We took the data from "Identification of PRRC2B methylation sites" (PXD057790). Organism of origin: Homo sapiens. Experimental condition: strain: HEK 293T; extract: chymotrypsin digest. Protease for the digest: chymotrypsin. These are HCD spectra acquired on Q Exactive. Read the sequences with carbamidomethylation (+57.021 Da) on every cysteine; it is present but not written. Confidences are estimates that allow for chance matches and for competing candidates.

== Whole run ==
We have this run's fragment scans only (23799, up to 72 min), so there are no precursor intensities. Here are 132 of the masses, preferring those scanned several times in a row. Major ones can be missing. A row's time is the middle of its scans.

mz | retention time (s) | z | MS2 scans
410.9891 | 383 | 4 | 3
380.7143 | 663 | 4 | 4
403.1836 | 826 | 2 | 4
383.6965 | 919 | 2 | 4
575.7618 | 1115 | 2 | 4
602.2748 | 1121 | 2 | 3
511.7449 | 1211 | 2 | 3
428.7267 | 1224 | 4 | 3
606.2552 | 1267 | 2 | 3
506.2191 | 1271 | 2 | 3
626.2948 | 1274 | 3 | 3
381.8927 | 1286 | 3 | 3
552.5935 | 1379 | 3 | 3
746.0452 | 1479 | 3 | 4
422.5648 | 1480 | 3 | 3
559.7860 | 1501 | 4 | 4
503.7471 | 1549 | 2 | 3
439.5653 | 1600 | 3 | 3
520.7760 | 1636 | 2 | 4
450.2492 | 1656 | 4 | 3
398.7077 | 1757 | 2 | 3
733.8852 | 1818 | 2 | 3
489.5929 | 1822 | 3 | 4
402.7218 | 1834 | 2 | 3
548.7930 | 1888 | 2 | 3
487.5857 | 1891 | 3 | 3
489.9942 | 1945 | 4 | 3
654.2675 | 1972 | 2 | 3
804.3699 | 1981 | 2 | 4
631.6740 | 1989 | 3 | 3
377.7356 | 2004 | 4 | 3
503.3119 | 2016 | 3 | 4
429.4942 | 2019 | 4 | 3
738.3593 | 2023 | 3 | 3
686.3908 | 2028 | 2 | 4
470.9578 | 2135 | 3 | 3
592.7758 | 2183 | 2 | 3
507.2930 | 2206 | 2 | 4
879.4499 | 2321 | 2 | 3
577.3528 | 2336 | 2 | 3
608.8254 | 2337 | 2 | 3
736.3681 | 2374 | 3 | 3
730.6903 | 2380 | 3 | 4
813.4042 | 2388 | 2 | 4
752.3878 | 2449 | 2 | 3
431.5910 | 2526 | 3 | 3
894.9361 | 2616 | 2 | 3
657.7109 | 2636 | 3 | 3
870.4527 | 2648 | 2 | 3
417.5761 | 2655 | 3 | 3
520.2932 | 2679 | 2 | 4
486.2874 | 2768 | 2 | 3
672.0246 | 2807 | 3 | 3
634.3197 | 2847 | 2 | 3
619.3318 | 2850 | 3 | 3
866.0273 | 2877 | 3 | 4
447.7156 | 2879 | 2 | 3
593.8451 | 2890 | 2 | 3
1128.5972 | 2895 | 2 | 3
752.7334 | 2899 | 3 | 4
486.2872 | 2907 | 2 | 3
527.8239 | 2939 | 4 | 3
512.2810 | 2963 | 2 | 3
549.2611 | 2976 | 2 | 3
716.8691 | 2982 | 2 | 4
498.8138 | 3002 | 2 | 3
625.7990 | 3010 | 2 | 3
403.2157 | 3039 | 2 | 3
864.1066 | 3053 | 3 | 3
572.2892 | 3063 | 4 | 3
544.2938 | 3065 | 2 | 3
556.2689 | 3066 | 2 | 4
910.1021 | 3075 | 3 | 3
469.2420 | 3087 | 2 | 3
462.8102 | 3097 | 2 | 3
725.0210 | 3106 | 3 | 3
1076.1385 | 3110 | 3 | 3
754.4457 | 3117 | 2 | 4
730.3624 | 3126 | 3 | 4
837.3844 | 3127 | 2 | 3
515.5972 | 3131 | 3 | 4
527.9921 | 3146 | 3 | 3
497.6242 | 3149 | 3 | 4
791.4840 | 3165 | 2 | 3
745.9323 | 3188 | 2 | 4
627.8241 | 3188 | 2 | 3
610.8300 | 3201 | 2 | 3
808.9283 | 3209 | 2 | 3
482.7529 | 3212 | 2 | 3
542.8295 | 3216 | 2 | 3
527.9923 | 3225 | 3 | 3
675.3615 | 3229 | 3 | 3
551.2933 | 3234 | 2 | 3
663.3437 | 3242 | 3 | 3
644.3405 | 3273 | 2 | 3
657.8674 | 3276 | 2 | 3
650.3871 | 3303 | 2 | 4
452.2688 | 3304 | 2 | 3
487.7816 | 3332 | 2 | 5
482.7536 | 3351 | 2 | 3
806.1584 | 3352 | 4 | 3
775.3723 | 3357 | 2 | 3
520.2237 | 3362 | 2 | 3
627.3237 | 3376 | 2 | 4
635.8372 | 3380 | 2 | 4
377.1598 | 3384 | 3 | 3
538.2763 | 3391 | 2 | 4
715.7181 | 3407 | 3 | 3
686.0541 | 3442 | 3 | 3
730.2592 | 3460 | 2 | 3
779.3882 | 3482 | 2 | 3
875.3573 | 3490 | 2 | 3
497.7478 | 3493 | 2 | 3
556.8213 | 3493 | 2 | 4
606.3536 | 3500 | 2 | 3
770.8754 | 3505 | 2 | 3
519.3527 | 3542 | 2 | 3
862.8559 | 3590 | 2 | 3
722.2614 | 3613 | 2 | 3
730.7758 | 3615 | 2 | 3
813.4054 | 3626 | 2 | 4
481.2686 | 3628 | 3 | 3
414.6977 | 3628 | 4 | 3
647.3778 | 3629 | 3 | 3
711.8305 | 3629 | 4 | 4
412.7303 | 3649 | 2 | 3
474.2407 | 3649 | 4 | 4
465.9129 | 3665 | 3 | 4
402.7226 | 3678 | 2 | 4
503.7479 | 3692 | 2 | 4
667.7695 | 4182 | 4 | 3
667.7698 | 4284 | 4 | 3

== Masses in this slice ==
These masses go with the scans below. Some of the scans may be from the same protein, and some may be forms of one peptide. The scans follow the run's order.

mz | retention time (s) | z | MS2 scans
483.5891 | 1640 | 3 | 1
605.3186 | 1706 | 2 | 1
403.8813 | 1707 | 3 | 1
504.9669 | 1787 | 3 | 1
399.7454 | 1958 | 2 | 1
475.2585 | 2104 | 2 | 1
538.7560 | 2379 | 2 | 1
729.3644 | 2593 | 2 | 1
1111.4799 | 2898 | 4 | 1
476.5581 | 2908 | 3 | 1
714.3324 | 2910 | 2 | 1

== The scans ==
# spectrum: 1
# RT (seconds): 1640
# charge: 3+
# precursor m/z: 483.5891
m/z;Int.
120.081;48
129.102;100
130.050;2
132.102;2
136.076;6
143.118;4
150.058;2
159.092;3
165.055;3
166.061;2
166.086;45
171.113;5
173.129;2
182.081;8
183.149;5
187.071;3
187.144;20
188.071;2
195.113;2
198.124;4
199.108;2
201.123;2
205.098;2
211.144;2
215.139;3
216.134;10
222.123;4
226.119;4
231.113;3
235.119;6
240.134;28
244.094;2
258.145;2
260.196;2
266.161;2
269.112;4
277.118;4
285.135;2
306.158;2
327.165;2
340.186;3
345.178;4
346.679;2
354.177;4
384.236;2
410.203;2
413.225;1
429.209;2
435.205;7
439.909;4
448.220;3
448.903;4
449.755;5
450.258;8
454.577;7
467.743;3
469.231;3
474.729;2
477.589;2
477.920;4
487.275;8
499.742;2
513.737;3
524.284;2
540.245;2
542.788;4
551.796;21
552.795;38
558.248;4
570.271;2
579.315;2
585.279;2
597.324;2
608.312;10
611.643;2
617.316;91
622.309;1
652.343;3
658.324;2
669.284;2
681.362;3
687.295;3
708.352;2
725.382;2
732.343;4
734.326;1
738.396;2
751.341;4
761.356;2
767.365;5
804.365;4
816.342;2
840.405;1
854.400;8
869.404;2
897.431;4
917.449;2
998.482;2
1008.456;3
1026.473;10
Top candidate: SKEGLIERTERM
P(correct): 99%
Competing matches: none found
Fragment annotation:
y1 +M: 150.058
y2 +R: 306.158
y3 +E: 435.205
y5++ +RT: 346.679
y7++ +IE: 467.743
y8++ +L: 524.284
y9++ +G: 552.795
y10++ +E: 617.316
y11++ +K: 681.362
y11+++: 454.577
b2 +SK: 216.134
b3 +E: 345.178
b5++ +GL: 258.145
y6-NH3: 804.365
y7-NH3: 917.449
y10-H2O++: 608.312
b2-H2O: 198.124
b2-NH3: 199.108
b3-H2O: 327.165
parent-H2O+++: 477.589

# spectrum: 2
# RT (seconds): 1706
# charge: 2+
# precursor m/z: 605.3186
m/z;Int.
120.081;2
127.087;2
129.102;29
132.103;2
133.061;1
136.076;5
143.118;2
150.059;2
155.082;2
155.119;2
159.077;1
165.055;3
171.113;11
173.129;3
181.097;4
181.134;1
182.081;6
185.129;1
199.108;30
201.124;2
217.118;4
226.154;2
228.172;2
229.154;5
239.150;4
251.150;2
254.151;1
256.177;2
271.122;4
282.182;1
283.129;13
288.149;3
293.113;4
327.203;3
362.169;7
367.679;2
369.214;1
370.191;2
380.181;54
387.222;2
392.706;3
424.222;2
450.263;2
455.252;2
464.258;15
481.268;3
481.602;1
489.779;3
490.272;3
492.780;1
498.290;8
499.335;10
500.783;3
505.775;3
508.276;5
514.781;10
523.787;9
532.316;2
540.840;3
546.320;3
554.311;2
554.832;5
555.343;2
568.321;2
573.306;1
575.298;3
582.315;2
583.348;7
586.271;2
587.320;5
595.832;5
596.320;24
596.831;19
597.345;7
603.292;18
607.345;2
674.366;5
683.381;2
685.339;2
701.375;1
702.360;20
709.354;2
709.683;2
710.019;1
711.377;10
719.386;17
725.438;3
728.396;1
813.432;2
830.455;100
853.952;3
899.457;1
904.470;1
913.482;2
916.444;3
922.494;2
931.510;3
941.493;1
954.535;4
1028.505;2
Top candidate: MRVSEVKPTY
P(correct): 99%
Competing matches: none found
Fragment annotation:
y1 +Y: 182.081
y2 +T: 283.129
y3 +P: 380.181
y4 +K: 508.276
y5 +V: 607.345
y8 +VSE: 922.494
b2 +MR: 288.149
b5 +VSE: 603.292
b6 +V: 702.360
b7 +K: 830.455
b8++ +P: 464.258
b9++ +T: 514.781
y3-H2O: 362.169
y8-H2O: 904.470
b2-NH3: 271.122
b3-NH3: 370.191
b6-NH3: 685.339
b7-NH3: 813.432
b8-H2O++: 455.252
b9-H2O++: 505.775
a5: 575.298
a6: 674.366
PT-CO internal: 171.113
PT-H2O internal: 181.097
PT internal: 199.108
KP internal: 226.154
VK internal: 228.172
RV internal: 256.177
KPT internal: 327.203
Y immonium: 136.076

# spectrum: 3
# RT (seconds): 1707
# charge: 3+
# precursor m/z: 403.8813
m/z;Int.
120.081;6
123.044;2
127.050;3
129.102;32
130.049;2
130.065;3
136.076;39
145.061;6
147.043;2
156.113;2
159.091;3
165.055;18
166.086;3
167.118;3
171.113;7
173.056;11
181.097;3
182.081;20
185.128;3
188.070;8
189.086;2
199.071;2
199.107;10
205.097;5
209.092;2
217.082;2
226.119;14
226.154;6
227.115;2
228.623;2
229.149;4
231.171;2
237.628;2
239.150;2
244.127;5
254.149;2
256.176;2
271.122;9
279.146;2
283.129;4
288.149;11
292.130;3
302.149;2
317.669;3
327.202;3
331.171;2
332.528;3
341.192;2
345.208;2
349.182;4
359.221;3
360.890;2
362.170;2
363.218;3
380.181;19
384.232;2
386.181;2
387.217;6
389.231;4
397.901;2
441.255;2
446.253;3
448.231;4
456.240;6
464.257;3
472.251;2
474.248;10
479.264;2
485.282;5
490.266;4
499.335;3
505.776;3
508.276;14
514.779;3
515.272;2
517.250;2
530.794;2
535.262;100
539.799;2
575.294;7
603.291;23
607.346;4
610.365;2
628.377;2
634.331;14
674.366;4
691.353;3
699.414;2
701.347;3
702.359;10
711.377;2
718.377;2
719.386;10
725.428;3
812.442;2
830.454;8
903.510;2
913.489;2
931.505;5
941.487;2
Same neutral mass as scan 2, at another charge and at about the same time. Shared peaks include that scan's b7, b8++, b9++, y1, y2, y3, y4 and y5.
Top candidate: MRVSEVKPTY
P(correct): 99%
Competing matches: none found
Fragment annotation:
y1 +Y: 182.081
y2 +T: 283.129
y3 +P: 380.181
y4 +K: 508.276
y5 +V: 607.346
y9++: 539.799
b2 +MR: 288.149
b3 +V: 387.217
b4 +S: 474.248
b4++: 237.628
b5 +E: 603.291
b5++: 302.149
b6 +V: 702.359
b7 +K: 830.454
b8++ +P: 464.257
b9++ +T: 514.779
y3-H2O: 362.170
y4-H2O: 490.266
y6-H2O: 718.377
y9-H2O++: 530.794
b2-NH3: 271.122
b4-H2O: 456.240
b4-H2O++: 228.623
b7-H2O: 812.442
b9-H2O++: 505.776
a3: 359.221
a4: 446.253
a5: 575.294
a6: 674.366
KPT internal: 327.202
RVSE internal: 472.251
Y immonium: 136.076

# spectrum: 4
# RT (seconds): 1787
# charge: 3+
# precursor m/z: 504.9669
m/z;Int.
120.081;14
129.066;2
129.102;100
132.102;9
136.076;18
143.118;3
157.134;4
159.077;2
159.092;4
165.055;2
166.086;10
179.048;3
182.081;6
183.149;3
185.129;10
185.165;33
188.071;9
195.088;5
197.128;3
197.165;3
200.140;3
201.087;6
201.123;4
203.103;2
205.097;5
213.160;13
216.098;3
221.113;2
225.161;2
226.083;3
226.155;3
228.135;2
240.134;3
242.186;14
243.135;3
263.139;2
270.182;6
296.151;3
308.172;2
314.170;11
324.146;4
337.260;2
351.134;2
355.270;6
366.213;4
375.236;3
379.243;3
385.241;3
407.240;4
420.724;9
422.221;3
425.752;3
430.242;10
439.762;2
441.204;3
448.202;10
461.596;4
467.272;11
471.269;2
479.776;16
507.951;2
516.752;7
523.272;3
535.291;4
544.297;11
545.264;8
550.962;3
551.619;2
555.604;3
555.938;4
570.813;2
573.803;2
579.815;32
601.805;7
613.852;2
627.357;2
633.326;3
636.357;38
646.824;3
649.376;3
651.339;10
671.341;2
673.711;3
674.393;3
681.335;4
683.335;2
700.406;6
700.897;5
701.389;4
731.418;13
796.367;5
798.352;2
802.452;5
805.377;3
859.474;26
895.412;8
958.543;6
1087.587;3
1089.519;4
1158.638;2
Top candidate: LKIAEVGAGGNKSRL
P(correct): 99%
Competing matches: none found
Fragment annotation:
y1 +L: 132.102
y3 +SR: 375.236
y6 +GNK: 674.393
y7 +G: 731.418
y7++: 366.213
y8 +A: 802.452
y9 +G: 859.474
y9++: 430.242
y10 +V: 958.543
y10++: 479.776
y11 +E: 1087.587
y11++: 544.297
y12++ +A: 579.815
y13++ +I: 636.357
y14++ +K: 700.406
y14+++: 467.272
b2 +LK: 242.186
b3 +I: 355.270
y11-H2O++: 535.291
y12-H2O++: 570.813
y13-H2O++: 627.357
b2-NH3: 225.161
b3-H2O: 337.260
b10-H2O++: 439.762
VGA internal: 228.135
IAE internal: 314.170

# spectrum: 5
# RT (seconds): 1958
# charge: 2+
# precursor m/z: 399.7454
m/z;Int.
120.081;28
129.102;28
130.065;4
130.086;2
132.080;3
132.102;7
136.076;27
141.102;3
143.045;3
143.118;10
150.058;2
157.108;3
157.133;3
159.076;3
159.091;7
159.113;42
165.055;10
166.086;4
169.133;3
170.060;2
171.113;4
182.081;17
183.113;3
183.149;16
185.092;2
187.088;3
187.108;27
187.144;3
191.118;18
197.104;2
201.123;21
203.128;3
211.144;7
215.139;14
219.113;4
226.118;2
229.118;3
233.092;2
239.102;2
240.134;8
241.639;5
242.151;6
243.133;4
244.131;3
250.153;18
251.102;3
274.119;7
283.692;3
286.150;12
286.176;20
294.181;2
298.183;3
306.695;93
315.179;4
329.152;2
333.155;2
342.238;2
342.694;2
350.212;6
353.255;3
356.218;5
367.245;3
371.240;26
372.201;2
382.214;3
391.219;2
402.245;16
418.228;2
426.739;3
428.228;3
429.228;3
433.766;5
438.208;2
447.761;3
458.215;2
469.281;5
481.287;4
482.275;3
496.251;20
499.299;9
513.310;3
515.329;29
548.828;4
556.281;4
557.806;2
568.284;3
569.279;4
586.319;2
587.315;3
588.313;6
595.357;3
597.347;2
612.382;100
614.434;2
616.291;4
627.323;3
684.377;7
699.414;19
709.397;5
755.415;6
Top candidate: VSPIRNL
P(correct): 85%
Competing matches: none found
Fragment annotation:
y1 +L: 132.102
y3 +RN: 402.245
y4 +I: 515.329
y5 +P: 612.382
y5++: 306.695
y6 +S: 699.414
y6++: 350.212
b2 +VS: 187.108
y2-NH3: 229.118
y5-NH3: 595.357
y5-NH3++: 298.183
a2: 159.113
PIR internal: 367.245
PIRN internal: 481.287

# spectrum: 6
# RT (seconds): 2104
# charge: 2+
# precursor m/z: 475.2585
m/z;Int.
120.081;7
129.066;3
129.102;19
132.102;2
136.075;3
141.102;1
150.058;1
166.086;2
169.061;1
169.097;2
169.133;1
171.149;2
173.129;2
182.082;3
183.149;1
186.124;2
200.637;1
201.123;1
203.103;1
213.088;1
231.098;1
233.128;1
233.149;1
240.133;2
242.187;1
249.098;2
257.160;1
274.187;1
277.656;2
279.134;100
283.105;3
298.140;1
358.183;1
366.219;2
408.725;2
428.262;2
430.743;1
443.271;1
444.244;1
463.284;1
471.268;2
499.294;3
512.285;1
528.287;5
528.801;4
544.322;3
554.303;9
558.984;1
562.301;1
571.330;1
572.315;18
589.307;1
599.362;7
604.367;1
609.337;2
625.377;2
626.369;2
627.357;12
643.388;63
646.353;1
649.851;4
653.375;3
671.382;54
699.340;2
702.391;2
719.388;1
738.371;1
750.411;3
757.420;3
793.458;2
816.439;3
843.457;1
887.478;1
Top candidate: RNSITVPY
P(correct): 90%
Competing matches: none found
Fragment annotation:
y1 +Y: 182.082
y2 +P: 279.134
b3 +RNS: 358.183
b4 +I: 471.268
b5 +T: 572.315
b6 +V: 671.382
b5-H2O: 554.303
b5-H2O++: 277.656
b6-H2O: 653.375
a4: 443.271
a5: 544.322
a6: 643.388
SI-CO internal: 173.129
SI internal: 201.123
Y immonium: 136.075

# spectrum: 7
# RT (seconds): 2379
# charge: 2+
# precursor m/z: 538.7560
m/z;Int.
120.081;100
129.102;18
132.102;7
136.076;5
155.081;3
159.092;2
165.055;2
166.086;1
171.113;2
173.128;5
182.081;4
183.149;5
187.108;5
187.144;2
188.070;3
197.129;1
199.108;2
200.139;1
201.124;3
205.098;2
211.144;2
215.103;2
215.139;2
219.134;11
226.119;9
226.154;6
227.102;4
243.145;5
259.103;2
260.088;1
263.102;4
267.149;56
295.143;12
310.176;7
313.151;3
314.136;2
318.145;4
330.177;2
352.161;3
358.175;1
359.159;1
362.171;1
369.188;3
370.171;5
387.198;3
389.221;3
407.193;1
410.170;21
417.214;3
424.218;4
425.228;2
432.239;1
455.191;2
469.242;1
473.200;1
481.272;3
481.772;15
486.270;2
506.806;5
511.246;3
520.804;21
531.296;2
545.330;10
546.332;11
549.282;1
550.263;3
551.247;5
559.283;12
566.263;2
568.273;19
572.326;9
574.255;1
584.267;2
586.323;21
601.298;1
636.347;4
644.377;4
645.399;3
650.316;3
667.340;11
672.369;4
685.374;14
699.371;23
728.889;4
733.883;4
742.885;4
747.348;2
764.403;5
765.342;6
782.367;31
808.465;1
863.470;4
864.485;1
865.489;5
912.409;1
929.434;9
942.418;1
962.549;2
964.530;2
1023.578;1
Top candidate: FFDVGSNKY
P(correct): 99%
Competing matches: none found
Fragment annotation:
y1 +Y: 182.081
y2 +K: 310.176
y3 +N: 424.218
y4 +S: 511.246
y5 +G: 568.273
y6 +V: 667.340
y7 +D: 782.367
y8 +F: 929.434
b2 +FF: 295.143
b3 +D: 410.170
b5 +VG: 566.263
y3-NH3: 407.193
y5-H2O: 550.263
y5-NH3: 551.247
y6-NH3: 650.316
y7-NH3: 765.342
y8-NH3: 912.409
a2: 267.149
DV-CO internal: 187.108
DV internal: 215.103
NK internal: 243.145
GSN internal: 259.103
FD internal: 263.102
SNK internal: 330.177
DVGS internal: 359.159
FDV internal: 362.171
GSNK internal: 387.198
F immonium: 120.081
Y immonium: 136.076

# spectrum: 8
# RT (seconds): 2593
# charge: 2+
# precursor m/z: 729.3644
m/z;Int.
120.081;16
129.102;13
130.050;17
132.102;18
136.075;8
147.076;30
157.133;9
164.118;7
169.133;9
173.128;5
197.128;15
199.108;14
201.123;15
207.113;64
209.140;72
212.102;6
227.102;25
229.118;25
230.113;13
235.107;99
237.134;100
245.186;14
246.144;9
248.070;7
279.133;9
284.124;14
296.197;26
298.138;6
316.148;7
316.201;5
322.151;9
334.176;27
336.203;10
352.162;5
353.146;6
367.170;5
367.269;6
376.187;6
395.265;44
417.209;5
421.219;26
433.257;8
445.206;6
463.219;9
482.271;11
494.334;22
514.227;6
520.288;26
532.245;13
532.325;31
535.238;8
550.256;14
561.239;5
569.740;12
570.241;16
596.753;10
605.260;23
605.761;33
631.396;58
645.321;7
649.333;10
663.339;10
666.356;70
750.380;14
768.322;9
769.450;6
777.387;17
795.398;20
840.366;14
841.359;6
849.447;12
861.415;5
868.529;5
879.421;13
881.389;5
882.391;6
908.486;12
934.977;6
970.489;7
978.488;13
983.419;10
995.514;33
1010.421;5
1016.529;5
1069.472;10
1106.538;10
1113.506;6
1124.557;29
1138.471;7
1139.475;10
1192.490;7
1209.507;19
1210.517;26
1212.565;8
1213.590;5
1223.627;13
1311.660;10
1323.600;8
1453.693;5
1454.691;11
Top candidate: SFVESLEPSHVVQ
P(correct): 99%
Competing matches: none found
Fragment annotation:
y1 +Q: 147.076
y2 +V: 246.144
y4 +HV: 482.271
y6 +PS: 666.356
y7 +E: 795.398
y8 +L: 908.486
y9 +S: 995.514
y10 +E: 1124.557
y11 +V: 1223.627
b2 +SF: 235.107
b3 +V: 334.176
b4 +E: 463.219
b5 +S: 550.256
b6 +L: 663.339
b12: 1311.660
y1-NH3: 130.050
y2-NH3: 229.118
y6-NH3: 649.333
y7-H2O: 777.387
y9-NH3: 978.488
y10-H2O: 1106.538
b4-H2O: 445.206
b5-H2O: 532.245
b6-H2O: 645.321
a2: 207.113
VES-H2O internal: 298.138
VES internal: 316.148
PSH internal: 322.151
HVV internal: 336.203
FVE internal: 376.187
PSHV internal: 421.219
PSHVV internal: 520.288
F immonium: 120.081

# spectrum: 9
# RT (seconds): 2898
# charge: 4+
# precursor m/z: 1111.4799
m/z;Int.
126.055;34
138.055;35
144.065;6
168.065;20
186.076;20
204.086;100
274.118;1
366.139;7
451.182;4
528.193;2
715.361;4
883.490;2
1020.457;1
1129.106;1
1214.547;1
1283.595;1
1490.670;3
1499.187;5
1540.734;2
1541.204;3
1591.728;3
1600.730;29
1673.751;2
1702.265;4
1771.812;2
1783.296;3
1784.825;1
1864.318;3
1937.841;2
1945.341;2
Top candidate: not identified

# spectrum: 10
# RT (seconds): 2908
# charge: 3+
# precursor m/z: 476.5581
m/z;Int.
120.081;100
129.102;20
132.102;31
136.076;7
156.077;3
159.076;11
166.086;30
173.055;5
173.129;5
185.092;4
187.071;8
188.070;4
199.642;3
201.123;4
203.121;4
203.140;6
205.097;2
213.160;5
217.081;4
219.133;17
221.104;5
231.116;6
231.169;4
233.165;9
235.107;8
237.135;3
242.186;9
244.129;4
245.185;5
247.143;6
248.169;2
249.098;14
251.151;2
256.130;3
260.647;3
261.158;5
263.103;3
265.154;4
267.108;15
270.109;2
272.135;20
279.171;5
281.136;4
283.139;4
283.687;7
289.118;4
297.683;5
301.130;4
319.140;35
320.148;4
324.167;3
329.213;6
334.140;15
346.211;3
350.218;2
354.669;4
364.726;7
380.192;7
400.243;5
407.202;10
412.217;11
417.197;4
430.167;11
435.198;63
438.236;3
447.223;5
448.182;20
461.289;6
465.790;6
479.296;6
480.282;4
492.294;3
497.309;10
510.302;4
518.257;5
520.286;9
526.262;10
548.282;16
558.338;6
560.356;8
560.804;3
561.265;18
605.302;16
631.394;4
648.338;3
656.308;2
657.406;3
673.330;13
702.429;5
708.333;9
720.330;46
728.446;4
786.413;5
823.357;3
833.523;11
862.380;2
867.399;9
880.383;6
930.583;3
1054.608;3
Top candidate: RDYLGDFIEHY
P(correct): 99%
Competing matches: none found
Fragment annotation:
y2 +HY: 319.140
y3 +E: 448.182
y4 +I: 561.265
y4++: 281.136
y5 +F: 708.333
y5++: 354.669
y6 +D: 823.357
y7 +G: 880.383
b2 +RD: 272.135
b3 +Y: 435.198
b4 +L: 548.282
b5 +G: 605.302
b6 +D: 720.330
b7 +F: 867.399
y2-H2O: 301.130
y3-H2O: 430.167
a3: 407.202
a4: 520.286
GD internal: 173.055
FI-CO internal: 233.165
DF-CO internal: 235.107
EH-H2O internal: 249.098
FI internal: 261.158
DF internal: 263.103
EH internal: 267.108
IEH internal: 380.192
F immonium: 120.081
Y immonium: 136.076

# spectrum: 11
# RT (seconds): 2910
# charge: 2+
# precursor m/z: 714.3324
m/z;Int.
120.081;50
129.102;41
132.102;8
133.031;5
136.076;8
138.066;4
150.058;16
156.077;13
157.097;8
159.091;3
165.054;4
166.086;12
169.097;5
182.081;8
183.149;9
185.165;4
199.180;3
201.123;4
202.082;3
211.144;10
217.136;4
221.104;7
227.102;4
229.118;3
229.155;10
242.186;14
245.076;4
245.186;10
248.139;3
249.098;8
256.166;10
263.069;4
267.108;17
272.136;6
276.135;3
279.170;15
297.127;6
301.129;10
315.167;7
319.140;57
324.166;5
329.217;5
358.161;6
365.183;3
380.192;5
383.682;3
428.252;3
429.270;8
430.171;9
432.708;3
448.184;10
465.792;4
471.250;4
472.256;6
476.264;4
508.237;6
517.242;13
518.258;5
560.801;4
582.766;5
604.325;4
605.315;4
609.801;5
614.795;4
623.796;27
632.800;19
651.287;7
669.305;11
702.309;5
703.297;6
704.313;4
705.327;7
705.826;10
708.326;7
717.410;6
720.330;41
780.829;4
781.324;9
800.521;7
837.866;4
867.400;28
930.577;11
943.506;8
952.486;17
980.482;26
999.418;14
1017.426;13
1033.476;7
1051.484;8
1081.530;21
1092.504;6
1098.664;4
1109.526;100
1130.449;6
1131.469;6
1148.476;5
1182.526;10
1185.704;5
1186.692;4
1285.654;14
Same neutral mass as scan 10, at another charge and at about the same time. Recurring here: scan 10's b2, b6, b7, y2 and y3.
Top candidate: RDYLGDFIEHY
P(correct): 99%
Competing matches: none found
Fragment annotation:
y1 +Y: 182.081
y2 +H: 319.140
y3 +E: 448.184
b2 +RD: 272.136
b6: 720.330
b7 +F: 867.400
b8 +I: 980.482
b9 +E: 1109.526
b10++ +H: 623.796
y2-H2O: 301.129
y3-H2O: 430.171
b6-NH3: 703.297
b9-NH3: 1092.504
b10-H2O++: 614.795
a8: 952.486
a9: 1081.530
parent-H2O++: 705.327
parent-NH3++: 705.826
EH-H2O internal: 249.098
EH internal: 267.108
IEH internal: 380.192
F immonium: 120.081
Y immonium: 136.076

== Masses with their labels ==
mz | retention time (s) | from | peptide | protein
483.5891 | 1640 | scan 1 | SKEGLIERTERM | MRPL45
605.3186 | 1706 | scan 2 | MRVSEVKPTY | PURA
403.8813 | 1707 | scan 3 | MRVSEVKPTY | PURA
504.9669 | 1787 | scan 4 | LKIAEVGAGGNKSRL | PURA
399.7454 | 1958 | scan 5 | VSPIRNL | -
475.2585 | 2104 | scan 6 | RNSITVPY | PURA
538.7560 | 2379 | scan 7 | FFDVGSNKY | PURA
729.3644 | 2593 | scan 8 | SFVESLEPSHVVQ | MRPL45
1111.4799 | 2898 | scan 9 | no label | -
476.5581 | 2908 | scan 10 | RDYLGDFIEHY | PURA
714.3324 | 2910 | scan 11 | RDYLGDFIEHY | PURA

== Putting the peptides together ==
- Scans 1 and 8: 2 peptides of Large ribosomal subunit protein mL45 (MRPL45, Q9BRJ2). These scans cover residues 101-112 and 184-196 of its 306 residues.
- Scans 2, 3, 4, 6, 7, 10 and 11: 5 peptides of Transcriptional activator protein Pur-alpha (PURA, Q00577). These scans cover residues 86-100, 111-121, 232-240 and 244-261 of its 322 residues.